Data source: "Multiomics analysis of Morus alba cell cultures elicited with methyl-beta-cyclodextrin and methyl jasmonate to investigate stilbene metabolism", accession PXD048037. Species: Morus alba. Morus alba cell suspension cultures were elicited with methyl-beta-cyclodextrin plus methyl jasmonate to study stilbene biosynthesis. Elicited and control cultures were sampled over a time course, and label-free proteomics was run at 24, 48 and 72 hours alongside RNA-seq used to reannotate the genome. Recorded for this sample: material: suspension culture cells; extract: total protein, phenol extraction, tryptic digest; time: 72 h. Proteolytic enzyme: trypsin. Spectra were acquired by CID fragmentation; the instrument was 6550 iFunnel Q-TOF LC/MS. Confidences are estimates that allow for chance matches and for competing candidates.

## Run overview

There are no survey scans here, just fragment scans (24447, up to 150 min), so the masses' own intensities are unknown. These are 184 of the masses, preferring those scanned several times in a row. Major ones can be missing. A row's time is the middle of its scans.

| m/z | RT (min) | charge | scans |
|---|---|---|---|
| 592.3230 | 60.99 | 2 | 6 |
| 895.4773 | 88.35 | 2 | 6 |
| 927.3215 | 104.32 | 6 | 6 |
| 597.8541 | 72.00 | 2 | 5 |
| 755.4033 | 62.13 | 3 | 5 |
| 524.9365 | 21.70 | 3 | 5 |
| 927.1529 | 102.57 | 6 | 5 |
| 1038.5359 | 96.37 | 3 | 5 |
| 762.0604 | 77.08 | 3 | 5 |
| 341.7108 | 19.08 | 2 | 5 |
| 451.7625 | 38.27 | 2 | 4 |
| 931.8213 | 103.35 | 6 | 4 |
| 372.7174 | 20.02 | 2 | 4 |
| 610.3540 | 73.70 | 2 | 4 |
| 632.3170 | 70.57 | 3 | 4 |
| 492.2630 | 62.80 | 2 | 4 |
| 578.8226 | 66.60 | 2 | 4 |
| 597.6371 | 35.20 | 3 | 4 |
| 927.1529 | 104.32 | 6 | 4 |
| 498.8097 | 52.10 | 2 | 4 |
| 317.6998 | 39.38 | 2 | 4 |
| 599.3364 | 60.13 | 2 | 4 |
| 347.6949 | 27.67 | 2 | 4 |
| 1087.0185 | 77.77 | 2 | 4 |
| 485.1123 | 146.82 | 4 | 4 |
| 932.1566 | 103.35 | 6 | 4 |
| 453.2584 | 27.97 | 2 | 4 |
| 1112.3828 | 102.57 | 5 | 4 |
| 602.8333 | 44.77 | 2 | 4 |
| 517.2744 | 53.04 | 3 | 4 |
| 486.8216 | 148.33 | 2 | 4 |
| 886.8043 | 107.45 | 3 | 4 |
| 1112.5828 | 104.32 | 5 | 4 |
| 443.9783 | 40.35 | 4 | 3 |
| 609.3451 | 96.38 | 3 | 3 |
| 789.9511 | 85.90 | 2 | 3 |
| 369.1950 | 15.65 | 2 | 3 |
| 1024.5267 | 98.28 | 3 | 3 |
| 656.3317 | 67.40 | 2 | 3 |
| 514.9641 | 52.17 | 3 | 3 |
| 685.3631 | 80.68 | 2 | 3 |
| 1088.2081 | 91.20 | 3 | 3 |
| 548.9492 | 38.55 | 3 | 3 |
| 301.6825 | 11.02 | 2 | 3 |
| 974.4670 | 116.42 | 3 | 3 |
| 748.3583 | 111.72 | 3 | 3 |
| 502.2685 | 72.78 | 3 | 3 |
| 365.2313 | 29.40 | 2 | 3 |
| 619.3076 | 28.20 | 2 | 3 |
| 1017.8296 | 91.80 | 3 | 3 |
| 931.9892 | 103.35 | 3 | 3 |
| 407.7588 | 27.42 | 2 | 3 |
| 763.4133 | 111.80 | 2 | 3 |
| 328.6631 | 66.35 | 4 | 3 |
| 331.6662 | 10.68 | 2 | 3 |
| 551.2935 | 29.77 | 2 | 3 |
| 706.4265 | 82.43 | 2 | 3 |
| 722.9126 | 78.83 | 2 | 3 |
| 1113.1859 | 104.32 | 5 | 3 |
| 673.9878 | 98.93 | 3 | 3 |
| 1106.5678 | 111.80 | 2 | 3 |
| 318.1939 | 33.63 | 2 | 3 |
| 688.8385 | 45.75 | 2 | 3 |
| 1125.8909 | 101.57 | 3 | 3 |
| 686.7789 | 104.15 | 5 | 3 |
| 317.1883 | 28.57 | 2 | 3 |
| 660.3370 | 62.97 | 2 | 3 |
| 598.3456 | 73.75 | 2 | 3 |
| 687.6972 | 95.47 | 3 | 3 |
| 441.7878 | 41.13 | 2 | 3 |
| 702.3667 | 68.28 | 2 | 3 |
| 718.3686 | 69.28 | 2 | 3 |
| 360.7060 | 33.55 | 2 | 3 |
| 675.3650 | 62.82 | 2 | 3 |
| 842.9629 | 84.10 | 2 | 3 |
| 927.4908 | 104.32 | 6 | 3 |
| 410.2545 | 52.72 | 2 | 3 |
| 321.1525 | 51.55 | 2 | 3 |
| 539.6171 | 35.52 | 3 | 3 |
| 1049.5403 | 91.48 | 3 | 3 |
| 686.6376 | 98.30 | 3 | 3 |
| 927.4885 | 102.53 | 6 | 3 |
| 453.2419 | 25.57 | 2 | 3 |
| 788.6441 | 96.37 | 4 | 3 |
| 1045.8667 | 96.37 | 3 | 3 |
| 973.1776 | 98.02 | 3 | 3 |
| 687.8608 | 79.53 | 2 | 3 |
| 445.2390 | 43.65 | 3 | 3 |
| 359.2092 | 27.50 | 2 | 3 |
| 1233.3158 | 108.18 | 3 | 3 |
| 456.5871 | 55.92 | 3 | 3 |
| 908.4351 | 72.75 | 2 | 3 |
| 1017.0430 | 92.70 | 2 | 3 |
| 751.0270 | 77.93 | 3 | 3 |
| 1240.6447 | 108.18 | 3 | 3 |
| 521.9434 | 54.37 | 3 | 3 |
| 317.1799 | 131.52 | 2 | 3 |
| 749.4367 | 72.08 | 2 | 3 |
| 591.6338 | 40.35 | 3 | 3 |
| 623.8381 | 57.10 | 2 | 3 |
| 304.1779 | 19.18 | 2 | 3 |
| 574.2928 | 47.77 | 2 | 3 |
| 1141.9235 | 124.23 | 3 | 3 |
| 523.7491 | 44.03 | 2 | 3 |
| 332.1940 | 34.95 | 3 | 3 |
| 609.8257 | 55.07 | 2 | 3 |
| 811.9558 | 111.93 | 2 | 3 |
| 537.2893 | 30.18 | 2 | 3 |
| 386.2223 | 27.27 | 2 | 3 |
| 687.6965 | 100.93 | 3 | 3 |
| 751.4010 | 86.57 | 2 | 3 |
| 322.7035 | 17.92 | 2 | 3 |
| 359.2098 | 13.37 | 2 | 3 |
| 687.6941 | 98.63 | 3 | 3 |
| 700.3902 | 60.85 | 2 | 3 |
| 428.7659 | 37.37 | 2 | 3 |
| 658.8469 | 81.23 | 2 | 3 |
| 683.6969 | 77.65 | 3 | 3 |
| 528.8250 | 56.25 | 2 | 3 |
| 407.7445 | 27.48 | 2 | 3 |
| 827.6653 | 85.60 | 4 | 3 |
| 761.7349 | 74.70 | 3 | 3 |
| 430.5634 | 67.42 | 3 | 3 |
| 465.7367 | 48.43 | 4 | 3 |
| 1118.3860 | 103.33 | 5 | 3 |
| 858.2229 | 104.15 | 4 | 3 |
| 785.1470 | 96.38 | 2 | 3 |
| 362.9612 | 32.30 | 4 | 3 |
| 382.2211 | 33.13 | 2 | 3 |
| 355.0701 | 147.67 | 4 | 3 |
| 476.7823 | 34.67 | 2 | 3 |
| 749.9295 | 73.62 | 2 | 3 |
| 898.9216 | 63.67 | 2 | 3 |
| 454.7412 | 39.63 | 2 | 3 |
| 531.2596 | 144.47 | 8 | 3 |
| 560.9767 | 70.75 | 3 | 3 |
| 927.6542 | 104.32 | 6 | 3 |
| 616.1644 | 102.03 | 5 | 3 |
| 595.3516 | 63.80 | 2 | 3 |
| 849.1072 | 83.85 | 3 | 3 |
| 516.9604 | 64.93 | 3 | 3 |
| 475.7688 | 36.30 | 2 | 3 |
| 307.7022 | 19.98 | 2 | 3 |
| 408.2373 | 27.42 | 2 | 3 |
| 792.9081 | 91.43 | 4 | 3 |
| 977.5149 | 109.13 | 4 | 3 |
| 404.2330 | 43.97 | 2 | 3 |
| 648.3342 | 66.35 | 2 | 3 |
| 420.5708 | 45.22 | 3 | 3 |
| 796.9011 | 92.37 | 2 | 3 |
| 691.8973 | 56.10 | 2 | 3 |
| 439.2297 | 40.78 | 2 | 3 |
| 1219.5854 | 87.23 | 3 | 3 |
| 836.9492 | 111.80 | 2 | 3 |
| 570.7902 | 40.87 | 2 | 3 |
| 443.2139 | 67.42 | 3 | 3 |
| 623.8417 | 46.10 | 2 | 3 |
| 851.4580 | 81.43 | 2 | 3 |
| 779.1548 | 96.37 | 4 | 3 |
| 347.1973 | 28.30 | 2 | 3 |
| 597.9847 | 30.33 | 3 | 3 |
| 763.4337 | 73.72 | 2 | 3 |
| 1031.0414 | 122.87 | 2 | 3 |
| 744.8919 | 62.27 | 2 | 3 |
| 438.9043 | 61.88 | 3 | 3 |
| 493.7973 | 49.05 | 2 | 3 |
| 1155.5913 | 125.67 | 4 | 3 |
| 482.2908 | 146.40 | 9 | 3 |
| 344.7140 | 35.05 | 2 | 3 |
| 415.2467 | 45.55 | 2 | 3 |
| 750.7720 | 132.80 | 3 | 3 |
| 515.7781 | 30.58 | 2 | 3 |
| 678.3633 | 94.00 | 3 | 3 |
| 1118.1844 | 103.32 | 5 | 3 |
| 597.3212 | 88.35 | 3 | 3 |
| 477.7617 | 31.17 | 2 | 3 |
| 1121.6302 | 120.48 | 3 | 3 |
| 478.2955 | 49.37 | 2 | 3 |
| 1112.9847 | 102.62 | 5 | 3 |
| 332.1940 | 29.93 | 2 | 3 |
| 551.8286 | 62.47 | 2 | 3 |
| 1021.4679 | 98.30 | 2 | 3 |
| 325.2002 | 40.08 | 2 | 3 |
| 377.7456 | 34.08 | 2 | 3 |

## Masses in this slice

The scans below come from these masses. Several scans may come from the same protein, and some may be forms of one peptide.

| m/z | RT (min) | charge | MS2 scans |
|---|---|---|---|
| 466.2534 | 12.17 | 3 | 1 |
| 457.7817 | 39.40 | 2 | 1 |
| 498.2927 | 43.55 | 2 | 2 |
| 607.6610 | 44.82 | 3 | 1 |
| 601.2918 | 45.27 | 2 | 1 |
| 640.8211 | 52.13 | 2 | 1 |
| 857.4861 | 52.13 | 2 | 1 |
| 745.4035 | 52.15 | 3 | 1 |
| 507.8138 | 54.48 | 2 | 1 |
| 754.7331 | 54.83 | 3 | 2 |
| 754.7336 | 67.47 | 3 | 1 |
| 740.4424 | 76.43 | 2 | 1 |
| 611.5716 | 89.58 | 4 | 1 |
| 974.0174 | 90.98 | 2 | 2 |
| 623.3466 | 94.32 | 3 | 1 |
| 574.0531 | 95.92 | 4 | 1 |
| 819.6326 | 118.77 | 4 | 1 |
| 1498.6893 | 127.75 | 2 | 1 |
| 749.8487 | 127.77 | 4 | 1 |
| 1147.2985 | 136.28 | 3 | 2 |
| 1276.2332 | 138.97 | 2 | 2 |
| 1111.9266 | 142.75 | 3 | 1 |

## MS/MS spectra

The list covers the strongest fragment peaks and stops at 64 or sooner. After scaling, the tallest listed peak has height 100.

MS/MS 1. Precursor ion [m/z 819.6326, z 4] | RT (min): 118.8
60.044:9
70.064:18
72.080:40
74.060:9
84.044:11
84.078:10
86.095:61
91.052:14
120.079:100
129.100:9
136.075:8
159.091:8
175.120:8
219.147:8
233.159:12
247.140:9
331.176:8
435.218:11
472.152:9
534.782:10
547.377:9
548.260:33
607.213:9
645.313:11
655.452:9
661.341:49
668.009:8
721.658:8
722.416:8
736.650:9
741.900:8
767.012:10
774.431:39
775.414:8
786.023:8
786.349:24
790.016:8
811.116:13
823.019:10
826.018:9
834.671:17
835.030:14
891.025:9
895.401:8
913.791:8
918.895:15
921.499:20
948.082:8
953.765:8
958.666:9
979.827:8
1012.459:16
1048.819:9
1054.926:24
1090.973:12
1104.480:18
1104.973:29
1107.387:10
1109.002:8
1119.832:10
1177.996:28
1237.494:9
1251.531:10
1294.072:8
Fragment ions:
y1	175.120
y4	548.260
y5	661.341
y5^2+	331.176
y6	774.431
y7	921.499
y8^2+	534.782
b7	895.401
b18^2+	1054.926
b19^2+	1104.480
b20^2+	1177.996
b21^2+	1251.531
immonium S	60.044
immonium V	72.080
immonium T	74.060
immonium E-H2O	84.044
immonium L/I	86.095
immonium F	120.079
immonium Y	136.075
immonium W	159.091
b19^2+ isotope	1104.973
What it could be:
  LKDTWNVWSEYGNMSSATVFFILNQMR, carrying a potassium ion in place of a proton (+37.956 Da) at an undetermined site, possible

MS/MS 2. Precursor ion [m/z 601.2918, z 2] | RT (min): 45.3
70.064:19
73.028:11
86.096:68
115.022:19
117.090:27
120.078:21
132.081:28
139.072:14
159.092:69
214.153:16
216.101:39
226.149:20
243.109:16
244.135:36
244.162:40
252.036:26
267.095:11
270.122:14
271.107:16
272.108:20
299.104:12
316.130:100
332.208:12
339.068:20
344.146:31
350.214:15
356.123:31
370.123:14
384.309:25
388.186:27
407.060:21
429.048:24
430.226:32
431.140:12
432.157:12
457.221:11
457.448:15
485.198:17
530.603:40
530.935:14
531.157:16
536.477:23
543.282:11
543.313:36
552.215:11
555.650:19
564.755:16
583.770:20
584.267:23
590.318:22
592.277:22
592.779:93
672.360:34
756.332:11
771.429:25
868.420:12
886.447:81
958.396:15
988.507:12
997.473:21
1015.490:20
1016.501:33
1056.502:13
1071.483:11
Fragment ions:
y2	244.162
y4	430.226
y5	543.313
y6	672.360
y7	771.429
y8	886.447
y9	1015.490
b2	316.130
y9-H2O	997.473
parent-H2O^2+	592.277
parent-NH3^2+	592.779
internal-EDV	344.146
immonium P	70.064
immonium L/I	86.096
immonium W	159.092
What it could be:
  WEDVEIGEPK, confident

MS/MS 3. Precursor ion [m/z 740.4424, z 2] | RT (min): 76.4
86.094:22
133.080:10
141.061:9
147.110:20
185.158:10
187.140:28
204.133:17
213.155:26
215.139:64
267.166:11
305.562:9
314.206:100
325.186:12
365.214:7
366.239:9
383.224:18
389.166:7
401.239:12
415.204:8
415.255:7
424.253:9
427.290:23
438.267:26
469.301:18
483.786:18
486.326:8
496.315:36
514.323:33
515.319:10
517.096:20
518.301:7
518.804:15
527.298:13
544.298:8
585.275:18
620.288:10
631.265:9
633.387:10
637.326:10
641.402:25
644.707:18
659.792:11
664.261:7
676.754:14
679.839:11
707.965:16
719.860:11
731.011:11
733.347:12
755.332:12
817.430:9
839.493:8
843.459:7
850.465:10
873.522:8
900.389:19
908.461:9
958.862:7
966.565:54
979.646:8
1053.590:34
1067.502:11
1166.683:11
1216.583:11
Fragment ions:
y2	204.133
y6	641.402
y9	966.565
y9^2+	483.786
y10	1053.590
y10^2+	527.298
y11	1166.683
y12^2+	633.387
b2	215.139
b3	314.206
b4	427.290
b5	514.323
b8	839.493
y10-H2O^2+	518.301
b5-H2O	496.315
a5	486.326
internal-PNL	325.186
internal-VPNL	424.253
internal-PNLI	438.267
immonium L/I	86.094
What it could be:
  TIVLSPEVPNLIGK, probable

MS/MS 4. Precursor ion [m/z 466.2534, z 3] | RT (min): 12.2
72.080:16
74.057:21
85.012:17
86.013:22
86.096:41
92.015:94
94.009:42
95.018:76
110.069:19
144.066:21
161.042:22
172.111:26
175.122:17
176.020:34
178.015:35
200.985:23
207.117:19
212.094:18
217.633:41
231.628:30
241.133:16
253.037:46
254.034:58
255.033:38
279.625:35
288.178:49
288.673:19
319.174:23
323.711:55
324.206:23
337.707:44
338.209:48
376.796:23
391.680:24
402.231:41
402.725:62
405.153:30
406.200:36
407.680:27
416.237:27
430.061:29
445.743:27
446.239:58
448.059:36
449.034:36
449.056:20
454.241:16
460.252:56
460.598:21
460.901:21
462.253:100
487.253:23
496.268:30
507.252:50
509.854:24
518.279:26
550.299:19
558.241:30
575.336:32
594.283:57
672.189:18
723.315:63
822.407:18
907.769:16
Fragment ions:
y1	175.122
y3	319.174
y4	406.200
y5	507.252
y6	594.283
y7	723.315
y8	822.407
b4	462.253
b4^2+	231.628
b5	575.336
b5^2+	288.178
b6^2+	337.707
b7^2+	402.231
b8^2+	445.743
b9^2+	496.268
parent-H2O^3+	460.252
immonium V	72.080
immonium L/I	86.096
immonium H	110.069
What it could be:
  ARPHLVESTSGSR, probable

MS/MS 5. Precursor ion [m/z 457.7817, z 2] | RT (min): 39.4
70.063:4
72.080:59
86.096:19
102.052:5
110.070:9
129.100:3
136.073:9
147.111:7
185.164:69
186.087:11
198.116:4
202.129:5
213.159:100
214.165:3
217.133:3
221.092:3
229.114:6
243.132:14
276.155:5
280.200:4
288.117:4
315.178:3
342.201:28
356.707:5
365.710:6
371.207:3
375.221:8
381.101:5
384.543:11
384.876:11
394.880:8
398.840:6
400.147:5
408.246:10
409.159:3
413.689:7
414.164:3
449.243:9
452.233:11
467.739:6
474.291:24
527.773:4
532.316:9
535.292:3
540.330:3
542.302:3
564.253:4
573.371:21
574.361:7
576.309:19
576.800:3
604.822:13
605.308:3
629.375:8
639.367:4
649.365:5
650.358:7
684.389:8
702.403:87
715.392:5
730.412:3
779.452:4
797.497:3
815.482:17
Fragment ions:
y1	147.111
y2	276.155
y3	375.221
y4	474.291
y6	702.403
y7	815.482
y7^2+	408.246
b2	213.159
b3	342.201
b5	540.330
y6-H2O	684.389
a2	185.164
internal-LE	243.132
immonium V	72.080
immonium L/I	86.096
What it could be:
  VLEVVVEK, confident

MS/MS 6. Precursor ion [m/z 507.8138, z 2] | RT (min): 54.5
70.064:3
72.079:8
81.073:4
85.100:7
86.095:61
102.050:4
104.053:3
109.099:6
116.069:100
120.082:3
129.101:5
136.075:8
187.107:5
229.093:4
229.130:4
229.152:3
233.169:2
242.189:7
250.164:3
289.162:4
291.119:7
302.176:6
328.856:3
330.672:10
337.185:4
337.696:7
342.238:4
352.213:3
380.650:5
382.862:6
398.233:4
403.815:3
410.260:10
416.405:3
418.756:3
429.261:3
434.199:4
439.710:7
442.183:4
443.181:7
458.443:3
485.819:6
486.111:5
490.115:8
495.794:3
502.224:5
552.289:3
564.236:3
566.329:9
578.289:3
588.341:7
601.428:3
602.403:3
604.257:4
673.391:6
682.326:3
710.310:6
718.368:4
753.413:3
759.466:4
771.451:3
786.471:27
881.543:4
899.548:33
Fragment ions:
y1	116.069
y2	229.152
y3	342.238
b7	673.391
b8	786.471
b9	899.548
b9-H2O	881.543
internal-SV	187.107
immonium P	70.064
immonium V	72.079
immonium L/I	86.095
What it could be:
  KTTGSVVLIP, probable

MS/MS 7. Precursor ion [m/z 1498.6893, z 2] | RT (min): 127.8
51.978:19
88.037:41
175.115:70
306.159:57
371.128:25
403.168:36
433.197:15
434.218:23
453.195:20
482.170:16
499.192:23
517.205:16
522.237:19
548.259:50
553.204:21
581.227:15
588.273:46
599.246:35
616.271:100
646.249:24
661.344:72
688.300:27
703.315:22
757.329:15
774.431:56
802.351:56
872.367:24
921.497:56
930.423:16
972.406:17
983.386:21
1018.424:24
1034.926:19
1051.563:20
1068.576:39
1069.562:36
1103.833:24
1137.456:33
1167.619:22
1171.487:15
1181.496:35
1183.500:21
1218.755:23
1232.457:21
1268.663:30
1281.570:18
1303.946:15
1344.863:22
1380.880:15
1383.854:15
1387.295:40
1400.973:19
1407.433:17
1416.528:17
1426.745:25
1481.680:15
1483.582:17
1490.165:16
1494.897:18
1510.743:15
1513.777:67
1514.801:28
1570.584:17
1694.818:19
Fragment ions:
y2	306.159
y3	434.218
y4	548.259
y5	661.344
y6	774.431
y7	921.497
y8	1068.576
y9	1167.619
y10	1268.663
y12	1426.745
y13	1513.777
b3	403.168
b4	517.205
b5	616.271
b6	802.351
b8	1018.424
b9	1181.496
b12	1483.582
b4-H2O	499.192
b5-NH3	599.246
b7-NH3	872.367
a5	588.273
parent-NH3^2+	1490.165
What it could be:
  DTWNVWSEYGNMSSATVFFILNQMR, confident

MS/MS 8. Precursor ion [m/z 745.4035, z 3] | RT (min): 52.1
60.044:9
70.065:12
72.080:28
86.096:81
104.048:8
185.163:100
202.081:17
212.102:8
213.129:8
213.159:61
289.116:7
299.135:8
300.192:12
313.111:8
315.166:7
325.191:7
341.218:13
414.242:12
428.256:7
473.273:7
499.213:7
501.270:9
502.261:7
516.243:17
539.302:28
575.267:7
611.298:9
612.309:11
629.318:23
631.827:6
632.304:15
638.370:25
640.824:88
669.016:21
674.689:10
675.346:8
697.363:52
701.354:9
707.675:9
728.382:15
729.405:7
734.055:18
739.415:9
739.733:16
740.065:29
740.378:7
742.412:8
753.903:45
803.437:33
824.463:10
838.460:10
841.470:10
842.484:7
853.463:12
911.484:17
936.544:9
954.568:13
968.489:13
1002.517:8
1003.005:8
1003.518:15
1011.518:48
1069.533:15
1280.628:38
Fragment ions:
y5	539.302
y6	638.370
y7	739.415
y8	853.463
y10	1069.533
y12	1280.628
y12^2+	640.824
y13^2+	697.363
y14^2+	753.903
y15^2+	803.437
y19^2+	1011.518
b2	213.159
b3	300.192
b4	414.242
b5	501.270
b6	629.318
b7	728.382
b8	841.470
b9	954.568
y12-NH3^2+	632.304
y19-H2O^2+	1002.517
y19-NH3^2+	1003.005
b8-NH3	824.463
b9-H2O	936.544
a2	185.163
a5	473.273
parent-NH3^3+	739.733
internal-SN	202.081
internal-PN	212.102
internal-PNS	299.135
internal-SQV	315.166
internal-QVI	341.218
immonium S	60.044
immonium P	70.065
immonium V	72.080
immonium L/I	86.096
parent-NH3^3+ isotope	740.065
What it could be:
  LVSNSQVILPNSENTVGGHLR, confident

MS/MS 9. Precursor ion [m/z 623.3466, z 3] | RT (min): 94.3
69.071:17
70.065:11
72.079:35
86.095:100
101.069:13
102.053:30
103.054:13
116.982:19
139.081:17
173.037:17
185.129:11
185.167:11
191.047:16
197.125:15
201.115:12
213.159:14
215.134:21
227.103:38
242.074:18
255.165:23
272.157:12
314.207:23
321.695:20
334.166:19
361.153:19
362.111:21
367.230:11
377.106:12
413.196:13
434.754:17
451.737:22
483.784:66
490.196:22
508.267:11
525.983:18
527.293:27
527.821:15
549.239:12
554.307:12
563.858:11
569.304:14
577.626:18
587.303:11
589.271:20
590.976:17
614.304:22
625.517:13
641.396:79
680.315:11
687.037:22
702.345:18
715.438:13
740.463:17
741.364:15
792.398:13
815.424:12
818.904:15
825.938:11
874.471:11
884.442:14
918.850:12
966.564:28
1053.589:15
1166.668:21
Compared with scan 3, this peptide measures about 388.15 Da heavier. The peaks in common include that scan's y6, y9, y9^2+, y10, y10^2+ and y11. Moved by the same mass: scan 3's b3 to 702.345 (b7 here), b4 to 815.424 (b8 here).
Fragment ions:
y6	641.396
y7	740.463
y9	966.564
y9^2+	483.784
y10	1053.589
y10^2+	527.293
y11	1166.668
b5	490.196
b7	702.345
b8	815.424
b9-H2O	884.442
a2	191.047
internal-GLT	272.157
internal-TIV	314.207
immonium P	70.065
immonium V	72.079
immonium L/I	86.095
What it could be:
  DCGLTIVLSPEVPNLIGK, probable

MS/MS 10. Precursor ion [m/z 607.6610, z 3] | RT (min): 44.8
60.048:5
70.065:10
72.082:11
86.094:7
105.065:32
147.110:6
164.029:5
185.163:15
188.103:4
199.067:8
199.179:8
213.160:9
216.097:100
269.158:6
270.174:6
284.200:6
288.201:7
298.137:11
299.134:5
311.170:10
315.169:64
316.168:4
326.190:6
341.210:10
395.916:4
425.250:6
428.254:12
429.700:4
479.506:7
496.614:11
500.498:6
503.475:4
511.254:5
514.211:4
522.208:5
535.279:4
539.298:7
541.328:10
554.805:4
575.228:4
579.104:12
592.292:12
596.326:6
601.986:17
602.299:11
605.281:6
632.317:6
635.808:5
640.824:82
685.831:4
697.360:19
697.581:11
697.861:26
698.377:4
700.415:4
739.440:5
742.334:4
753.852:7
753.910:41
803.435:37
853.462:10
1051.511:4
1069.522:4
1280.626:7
Against scan 8, this peptide measures about 413.23 Da lighter. Recurring here: that scan's y5, y8, y10, y12, y12^2+, y13^2+, y14^2+ and y15^2+. Moved by the same mass: scan 8's b6 to 216.097 (b2 here), b8 to 428.254 (b4 here), b9 to 541.328 (b5 here).
Fragment ions:
y2	288.201
y5	539.298
y8	853.462
y10	1069.522
y10^2+	535.279
y11^2+	592.292
y12	1280.626
y12^2+	640.824
y13^2+	697.360
y14^2+	753.910
y15^2+	803.435
b2	216.097
b3	315.169
b4	428.254
b5	541.328
y10-H2O	1051.511
y12-NH3^2+	632.317
b3-NH3	298.137
a2	188.103
parent-NH3^3+	601.986
internal-VI-CO	185.163
internal-VI	213.160
internal-PNS	299.134
immonium P	70.065
immonium V	72.082
immonium L/I	86.094
y13^2+ isotope	697.861
What it could be:
  SQVILPNSENTVGGHLR, confident

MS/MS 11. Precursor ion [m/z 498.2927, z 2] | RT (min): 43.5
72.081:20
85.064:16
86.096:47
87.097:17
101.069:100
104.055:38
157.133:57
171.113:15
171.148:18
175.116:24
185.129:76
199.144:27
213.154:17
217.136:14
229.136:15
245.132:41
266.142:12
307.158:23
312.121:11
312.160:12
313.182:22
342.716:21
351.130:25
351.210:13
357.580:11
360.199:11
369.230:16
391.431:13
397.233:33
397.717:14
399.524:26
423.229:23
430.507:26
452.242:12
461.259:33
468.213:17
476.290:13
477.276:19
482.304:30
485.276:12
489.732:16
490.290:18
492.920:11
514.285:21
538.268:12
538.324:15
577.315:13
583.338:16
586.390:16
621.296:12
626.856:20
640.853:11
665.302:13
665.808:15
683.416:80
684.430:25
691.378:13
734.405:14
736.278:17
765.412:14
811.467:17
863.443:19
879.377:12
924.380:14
Fragment ions:
y1	175.116
y3	369.230
y4	482.304
y7	811.467
b2	185.129
b5	514.285
y7-H2O^2+	397.233
y7-NH3^2+	397.717
a2	157.133
immonium V	72.081
immonium L/I	86.096
What it could be:
  ALETVLPPR, probable

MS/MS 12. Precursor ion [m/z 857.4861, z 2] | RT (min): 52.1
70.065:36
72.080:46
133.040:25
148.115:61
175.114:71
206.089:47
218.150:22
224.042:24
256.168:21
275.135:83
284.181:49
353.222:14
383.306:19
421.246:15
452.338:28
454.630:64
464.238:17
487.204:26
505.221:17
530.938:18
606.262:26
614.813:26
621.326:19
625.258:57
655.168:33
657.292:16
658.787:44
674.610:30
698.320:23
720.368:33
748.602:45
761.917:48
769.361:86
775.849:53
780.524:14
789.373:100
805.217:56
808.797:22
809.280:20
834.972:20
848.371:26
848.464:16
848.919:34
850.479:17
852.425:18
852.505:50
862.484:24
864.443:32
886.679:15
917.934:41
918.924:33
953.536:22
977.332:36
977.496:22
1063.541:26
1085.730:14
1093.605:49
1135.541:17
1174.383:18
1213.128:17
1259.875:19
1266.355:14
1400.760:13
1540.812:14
Fragment ions:
y5	621.326
y7	862.484
y8	977.496
y12	1400.760
b8	852.505
b14-NH3^2+	761.917
parent-H2O^2+	848.464
immonium P	70.065
immonium V	72.080
What it could be:
  VLTRPVADQLPSVYR, probable

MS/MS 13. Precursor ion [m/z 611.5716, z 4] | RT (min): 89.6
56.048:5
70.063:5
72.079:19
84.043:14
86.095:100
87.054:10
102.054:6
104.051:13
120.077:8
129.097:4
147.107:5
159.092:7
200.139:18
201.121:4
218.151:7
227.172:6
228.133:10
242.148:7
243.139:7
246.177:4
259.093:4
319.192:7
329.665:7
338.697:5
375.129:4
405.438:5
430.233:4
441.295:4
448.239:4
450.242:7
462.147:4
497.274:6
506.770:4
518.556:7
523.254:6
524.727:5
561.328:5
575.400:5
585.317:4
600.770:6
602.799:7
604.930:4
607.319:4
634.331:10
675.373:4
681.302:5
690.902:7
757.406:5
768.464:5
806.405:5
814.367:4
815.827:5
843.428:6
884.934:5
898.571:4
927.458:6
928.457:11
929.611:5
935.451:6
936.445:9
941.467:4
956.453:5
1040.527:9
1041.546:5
Fragment ions:
y2	218.151
y3	319.192
y4	448.239
y5	561.328
y6	675.373
y7	806.405
y8	935.451
b7	814.367
b8	927.458
b9	1040.527
b11^2+	634.331
b15^2+	884.934
y2-H2O	200.139
y2-NH3	201.121
y4-H2O	430.233
y9-H2O^2+	523.254
parent-NH3^4+	607.319
internal-LN	228.133
internal-LQ	242.148
internal-EMN	375.129
immonium V	72.079
immonium E-H2O	84.043
immonium L/I	86.095
immonium N	87.054
immonium E	102.054
immonium M	104.051
What it could be:
  VFLHSDDLLLNLQEMNLETAK, confident

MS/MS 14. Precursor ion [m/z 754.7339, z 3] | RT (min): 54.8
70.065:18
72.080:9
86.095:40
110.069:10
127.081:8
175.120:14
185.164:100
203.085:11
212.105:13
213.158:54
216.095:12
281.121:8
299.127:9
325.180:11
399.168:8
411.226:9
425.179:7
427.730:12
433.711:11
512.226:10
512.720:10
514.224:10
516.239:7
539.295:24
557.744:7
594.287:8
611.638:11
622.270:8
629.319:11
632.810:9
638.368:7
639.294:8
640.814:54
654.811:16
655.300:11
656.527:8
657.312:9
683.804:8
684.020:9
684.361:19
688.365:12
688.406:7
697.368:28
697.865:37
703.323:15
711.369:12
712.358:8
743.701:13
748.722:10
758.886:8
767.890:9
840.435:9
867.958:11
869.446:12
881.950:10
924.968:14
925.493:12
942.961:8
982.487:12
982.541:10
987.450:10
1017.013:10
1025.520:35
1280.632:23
Fragment ions:
y1	175.120
y5	539.295
y6	638.368
y9	982.487
y12	1280.632
y12^2+	640.814
y13^2+	697.368
y17^2+	924.968
y19^2+	1025.520
b2	213.158
b6	657.312
b9	982.541
y13-H2O^2+	688.365
y19-NH3^2+	1017.013
b5-NH3	512.226
b6-H2O	639.294
a2	185.164
a6	629.319
parent-H2O^3+	748.722
internal-NT	216.095
immonium P	70.065
immonium V	72.080
immonium L/I	86.095
immonium H	110.069
y13^2+ isotope	697.865
What it could be:
  LVSNS(fo)QVILPNSENTVGGHLR, unlikely

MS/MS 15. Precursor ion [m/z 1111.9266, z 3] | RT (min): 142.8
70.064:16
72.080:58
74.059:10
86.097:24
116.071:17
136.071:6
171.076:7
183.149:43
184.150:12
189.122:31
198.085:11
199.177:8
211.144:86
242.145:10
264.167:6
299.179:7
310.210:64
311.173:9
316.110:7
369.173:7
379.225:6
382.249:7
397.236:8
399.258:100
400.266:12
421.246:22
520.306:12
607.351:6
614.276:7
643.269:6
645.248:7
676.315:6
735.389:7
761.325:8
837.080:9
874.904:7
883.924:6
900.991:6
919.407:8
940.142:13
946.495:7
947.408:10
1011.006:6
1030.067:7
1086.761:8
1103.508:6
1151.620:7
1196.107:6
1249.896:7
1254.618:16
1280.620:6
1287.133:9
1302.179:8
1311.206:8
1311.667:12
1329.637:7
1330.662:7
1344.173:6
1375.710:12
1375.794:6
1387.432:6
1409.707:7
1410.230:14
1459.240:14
Fragment ions: nothing assigned
What it could be: unknown

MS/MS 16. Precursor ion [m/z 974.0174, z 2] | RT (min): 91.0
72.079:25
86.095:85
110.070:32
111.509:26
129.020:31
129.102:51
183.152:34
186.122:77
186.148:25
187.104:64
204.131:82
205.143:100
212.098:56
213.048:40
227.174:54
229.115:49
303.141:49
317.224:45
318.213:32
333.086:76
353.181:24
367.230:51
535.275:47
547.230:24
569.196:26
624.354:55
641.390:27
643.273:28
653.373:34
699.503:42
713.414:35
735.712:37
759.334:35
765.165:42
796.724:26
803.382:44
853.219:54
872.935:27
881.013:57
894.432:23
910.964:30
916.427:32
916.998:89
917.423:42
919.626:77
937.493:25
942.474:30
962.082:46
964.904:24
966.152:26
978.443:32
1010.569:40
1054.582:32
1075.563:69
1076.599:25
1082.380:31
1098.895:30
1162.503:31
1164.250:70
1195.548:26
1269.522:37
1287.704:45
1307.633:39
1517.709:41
Fragment ions:
y2	204.131
y6	641.390
y10	1075.563
y12	1287.704
b3	333.086
b14	1517.709
y1-H2O	129.102
y2-H2O	186.122
y2-NH3	187.104
y6-NH3	624.354
immonium V	72.079
immonium L/I	86.095
What it could be:
  DC(cam)GLTIVLSPEVPNLIGK plus a sodium ion in place of a proton (+21.982 Da), site not determined, possible

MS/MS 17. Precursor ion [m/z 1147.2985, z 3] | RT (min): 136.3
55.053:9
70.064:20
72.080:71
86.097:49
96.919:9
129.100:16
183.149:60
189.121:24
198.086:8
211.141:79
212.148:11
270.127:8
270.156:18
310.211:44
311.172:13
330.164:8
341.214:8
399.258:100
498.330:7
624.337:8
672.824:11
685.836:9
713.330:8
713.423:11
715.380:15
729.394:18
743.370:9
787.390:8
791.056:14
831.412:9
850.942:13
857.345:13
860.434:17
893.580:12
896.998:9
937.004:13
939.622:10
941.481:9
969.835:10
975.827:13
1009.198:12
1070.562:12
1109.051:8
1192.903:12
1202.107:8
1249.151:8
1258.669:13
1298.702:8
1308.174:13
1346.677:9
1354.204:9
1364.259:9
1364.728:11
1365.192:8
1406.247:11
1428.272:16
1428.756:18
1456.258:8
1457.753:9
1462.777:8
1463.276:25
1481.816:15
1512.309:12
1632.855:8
Fragment ions:
y2	189.121
y4	399.258
y5	498.330
y7	713.423
b14	1457.753
b14^2+	729.394
b27^2+	1364.259
b28^2+	1428.272
b8-NH3	743.370
b17-H2O^2+	850.942
b25-H2O^2+	1249.151
b26-H2O^2+	1298.702
b29-H2O^2+	1462.777
b29-NH3^2+	1463.276
b30-H2O^2+	1512.309
immonium P	70.064
immonium V	72.080
immonium L/I	86.097
What it could be:
  KSTTGDGLEWGVLLGFGPGLTVETVVLQSVPIVA, possible

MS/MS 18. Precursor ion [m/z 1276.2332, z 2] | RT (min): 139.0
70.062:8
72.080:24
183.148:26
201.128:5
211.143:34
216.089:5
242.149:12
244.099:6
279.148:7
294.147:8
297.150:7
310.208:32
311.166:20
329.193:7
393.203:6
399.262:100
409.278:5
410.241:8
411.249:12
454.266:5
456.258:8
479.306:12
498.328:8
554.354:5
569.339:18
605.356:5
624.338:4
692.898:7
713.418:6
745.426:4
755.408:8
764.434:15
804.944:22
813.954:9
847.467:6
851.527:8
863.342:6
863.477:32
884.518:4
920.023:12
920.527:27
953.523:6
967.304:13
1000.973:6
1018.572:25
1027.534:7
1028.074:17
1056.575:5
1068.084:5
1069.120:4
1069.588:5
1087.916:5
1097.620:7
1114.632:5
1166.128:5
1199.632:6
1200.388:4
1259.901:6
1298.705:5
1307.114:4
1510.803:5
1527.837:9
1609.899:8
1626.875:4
Fragment ions:
y4	399.262
y5	498.328
y7	713.418
b4	456.258
b5	569.339
b11	1097.620
b15	1527.837
b16	1626.875
internal-VPIV	409.278
immonium V	72.080
What it could be:
  WGVLLGFGPGLTVETVVLQSVPIVA, probable

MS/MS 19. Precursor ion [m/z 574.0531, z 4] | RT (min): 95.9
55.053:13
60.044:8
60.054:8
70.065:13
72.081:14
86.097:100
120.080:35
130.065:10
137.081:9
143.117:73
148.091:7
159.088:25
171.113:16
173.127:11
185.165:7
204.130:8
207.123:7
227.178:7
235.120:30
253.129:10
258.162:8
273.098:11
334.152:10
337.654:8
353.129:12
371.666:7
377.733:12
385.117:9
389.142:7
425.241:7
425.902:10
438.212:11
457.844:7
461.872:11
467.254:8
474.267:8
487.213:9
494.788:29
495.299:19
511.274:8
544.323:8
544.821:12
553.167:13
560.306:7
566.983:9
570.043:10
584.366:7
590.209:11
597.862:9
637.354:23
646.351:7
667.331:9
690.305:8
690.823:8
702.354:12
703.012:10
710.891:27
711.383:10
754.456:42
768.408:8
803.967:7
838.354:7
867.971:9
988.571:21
Fragment ions:
y8	754.456
y8^2+	377.733
y10	988.571
y10^2+	494.788
y11^2+	544.323
y12^2+	637.354
y12^3+	425.241
y13^2+	710.891
y13^3+	474.267
y16^2+	867.971
b2	171.113
a2	143.117
internal-PH-CO	207.123
internal-PH	235.120
internal-FW	334.152
internal-SDW	389.142
immonium S	60.044
immonium P	70.065
immonium V	72.081
immonium L/I	86.097
immonium F	120.080
What it could be:
  GISDWNSLFWVPHPGGAAILR, probable

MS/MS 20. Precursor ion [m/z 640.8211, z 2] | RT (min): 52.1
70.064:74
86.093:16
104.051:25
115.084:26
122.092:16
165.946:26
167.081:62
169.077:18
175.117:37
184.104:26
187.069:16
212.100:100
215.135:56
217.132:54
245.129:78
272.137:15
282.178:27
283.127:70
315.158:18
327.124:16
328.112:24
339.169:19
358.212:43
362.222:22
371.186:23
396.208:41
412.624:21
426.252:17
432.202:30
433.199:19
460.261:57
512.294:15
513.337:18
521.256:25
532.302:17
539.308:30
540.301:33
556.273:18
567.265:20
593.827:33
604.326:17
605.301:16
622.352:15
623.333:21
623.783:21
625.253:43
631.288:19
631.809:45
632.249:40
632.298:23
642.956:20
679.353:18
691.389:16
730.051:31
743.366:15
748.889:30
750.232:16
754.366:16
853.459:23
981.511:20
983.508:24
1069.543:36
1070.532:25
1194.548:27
Against scan 10, this peptide measures about 540.33 Da lighter. The peaks in common include scan 10's y5, y8 and y10.
Fragment ions:
y1	175.117
y5	539.308
y8	853.459
y10	1069.543
b2	212.100
b6-H2O	625.253
a2	184.104
parent-H2O^2+	631.809
parent-NH3^2+	632.298
immonium P	70.064
immonium L/I	86.093
What it could be:
  PNSENTVGGHLR, possible

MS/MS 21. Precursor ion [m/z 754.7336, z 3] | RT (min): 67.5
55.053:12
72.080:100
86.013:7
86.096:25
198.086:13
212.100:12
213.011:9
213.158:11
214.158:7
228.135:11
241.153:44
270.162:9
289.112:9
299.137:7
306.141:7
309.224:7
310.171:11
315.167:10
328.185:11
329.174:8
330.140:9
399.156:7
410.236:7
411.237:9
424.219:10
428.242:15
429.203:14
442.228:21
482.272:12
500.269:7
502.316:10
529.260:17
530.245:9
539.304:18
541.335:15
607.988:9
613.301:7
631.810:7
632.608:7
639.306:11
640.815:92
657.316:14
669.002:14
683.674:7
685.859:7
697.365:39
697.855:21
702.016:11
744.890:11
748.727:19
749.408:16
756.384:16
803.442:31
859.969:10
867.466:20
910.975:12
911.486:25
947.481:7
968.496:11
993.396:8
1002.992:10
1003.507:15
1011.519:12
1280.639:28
Fragment ions:
y5	539.304
y12	1280.639
y12^2+	640.815
y13^2+	697.365
y15^2+	803.442
y16^2+	867.466
y17^2+	910.975
y19^2+	1011.519
b2	241.153
b3	328.185
b4	442.228
b5	529.260
b6	657.316
b7	756.384
y12-H2O^2+	631.810
y14-H2O^2+	744.890
y19-NH3^2+	1002.992
b3-H2O	310.171
b4-H2O	424.219
b6-H2O	639.306
a2	213.158
parent-H2O^3+	748.727
internal-QV	228.135
internal-SNS	289.112
internal-SQV	315.167
internal-NSQ	330.140
immonium V	72.080
immonium L/I	86.096
What it could be:
  (fo)-LVSNSQVILPNSENTVGGHLR, possible

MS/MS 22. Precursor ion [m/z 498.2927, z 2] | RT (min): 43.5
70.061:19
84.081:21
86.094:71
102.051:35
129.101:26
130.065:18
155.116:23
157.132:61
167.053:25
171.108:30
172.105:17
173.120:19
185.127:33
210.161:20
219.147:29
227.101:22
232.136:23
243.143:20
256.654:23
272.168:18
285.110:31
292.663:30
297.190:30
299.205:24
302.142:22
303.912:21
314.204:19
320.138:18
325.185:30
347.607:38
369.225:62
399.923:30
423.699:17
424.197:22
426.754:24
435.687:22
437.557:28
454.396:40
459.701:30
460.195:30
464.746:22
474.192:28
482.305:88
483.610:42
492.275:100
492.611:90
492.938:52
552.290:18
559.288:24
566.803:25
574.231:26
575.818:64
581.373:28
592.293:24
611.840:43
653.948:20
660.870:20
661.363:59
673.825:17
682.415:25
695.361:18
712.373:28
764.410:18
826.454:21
Same precursor as scan 11 and at about the same time. The peaks in common include scan 11's b2, y3 and y4.
Fragment ions:
y2	272.168
y3	369.225
y4	482.305
y5	581.373
y6	682.415
b2	185.127
a2	157.132
immonium L/I	86.094
What it could be:
  ALETVLPPR, probable

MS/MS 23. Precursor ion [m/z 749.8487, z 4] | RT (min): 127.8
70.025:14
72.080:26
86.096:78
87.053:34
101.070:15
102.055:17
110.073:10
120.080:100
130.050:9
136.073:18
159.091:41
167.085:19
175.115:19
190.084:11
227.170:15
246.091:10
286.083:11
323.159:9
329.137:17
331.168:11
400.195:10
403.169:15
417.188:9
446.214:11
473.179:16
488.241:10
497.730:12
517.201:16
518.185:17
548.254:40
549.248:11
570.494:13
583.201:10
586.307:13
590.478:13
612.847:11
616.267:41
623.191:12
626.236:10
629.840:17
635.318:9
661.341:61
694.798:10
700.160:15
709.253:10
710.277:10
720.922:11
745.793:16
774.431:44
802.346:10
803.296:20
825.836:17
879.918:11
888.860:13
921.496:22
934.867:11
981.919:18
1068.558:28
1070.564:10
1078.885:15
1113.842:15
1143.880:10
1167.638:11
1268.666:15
Same neutral mass as scan 7, at another charge and at about the same time. Recurring here: scan 7's b6, y4, y5, y6, y7, y8, y9 and y10.
Fragment ions:
y1	175.115
y4	548.254
y5	661.341
y5^2+	331.168
y6	774.431
y7	921.496
y8	1068.558
y9	1167.638
y10	1268.666
y15^2+	879.918
b3	403.169
b4	517.201
b5	616.267
b6	802.346
y3-NH3	417.188
internal-NM	246.091
internal-WNV	400.195
immonium V	72.080
immonium L/I	86.096
immonium Q	101.070
immonium E	102.055
immonium F	120.080
immonium Y	136.073
immonium W	159.091
What it could be:
  DTWNVWSEYGNMSSATVFFILNQMR, probable

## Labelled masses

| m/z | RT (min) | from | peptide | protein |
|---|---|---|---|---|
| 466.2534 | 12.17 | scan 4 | ARPHLVESTSGSR | Prohibitin (W9R5K3) |
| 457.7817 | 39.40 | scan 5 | VLEVVVEK | DnaJ-like protein (W9QKT3) |
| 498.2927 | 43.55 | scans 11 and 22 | ALETVLPPR | DnaJ-like protein (W9QKT3) |
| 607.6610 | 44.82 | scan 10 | SQVILPNSENTVGGHLR | CHS3 |
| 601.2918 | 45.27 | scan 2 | WEDVEIGEPK | Probable quinone oxidoreductase (W9RQX7) |
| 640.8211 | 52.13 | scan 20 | PNSENTVGGHLR (uncertain) | CHS3, if the peptide is right |
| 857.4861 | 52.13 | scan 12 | VLTRPVADQLPSVYR | Prohibitin (W9R5K3) |
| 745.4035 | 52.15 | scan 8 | LVSNSQVILPNSENTVGGHLR | CHS3 |
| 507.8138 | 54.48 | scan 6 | KTTGSVVLIP | Probable quinone oxidoreductase (W9RQX7) |
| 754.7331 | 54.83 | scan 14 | LVSNS(fo)QVILPNSENTVGGHLR (only a guess) | CHS3, if the peptide is right |
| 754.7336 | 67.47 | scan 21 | (fo)-LVSNSQVILPNSENTVGGHLR (only a guess) | CHS3, if the peptide is right |
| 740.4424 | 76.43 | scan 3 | TIVLSPEVPNLIGK | CHS3 |
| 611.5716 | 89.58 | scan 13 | VFLHSDDLLLNLQEMNLETAK | Prohibitin (W9R5K3) |
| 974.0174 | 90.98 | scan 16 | DC(cam)GLTIVLSPEVPNLIGK and a sodium ion in place of a proton (+21.982 Da), position not fixed by the fragments (only a guess) | CHS3, if the peptide is right |
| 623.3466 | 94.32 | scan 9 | DCGLTIVLSPEVPNLIGK | CHS3 |
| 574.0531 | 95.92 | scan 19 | GISDWNSLFWVPHPGGAAILR | CHS3 |
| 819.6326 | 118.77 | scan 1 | LKDTWNVWSEYGNMSSATVFFILNQMR plus a potassium ion in place of a proton (+37.956 Da), site not determined (only a guess) | CHS3, if the peptide is right |
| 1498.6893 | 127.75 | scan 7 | DTWNVWSEYGNMSSATVFFILNQMR | CHS3 |
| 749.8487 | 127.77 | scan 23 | DTWNVWSEYGNMSSATVFFILNQMR | CHS3 |
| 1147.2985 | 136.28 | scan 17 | KSTTGDGLEWGVLLGFGPGLTVETVVLQSVPIVA (uncertain) | CHS3, if the peptide is right |
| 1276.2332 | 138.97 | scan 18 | WGVLLGFGPGLTVETVVLQSVPIVA | CHS3 |
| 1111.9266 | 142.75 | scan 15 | unknown | - |

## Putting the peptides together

- Scans 2 and 6: 2 peptides of Probable quinone oxidoreductase (L484_001759, W9RQX7, Morus notabilis). These scans cover residues 269-278 and 566-575 of its 575 residues.
- Scans 3, 7, 8, 9, 10, 18, 19 and 23: 7 peptides of Chalcone synthase 3 (CHS3, A0A0M3STX2, Morus alba). These scans cover residues 247-285, 299-319, 334-358 and 375-399 of its 399 residues. Scans 1, 14, 16, 17, 20 and 21 may belong here too.
- Scans 4, 12 and 13: 3 peptides of Prohibitin (L484_010535, W9R5K3, Morus notabilis). These scans cover residues 81-93, 104-118 and 267-287 of its 288 residues.
- Scans 5, 11 and 22: 2 peptides of DnaJ-like protein (L484_012593, W9QKT3, Morus notabilis). These scans cover residues 221-228 and 353-361 of its 417 residues.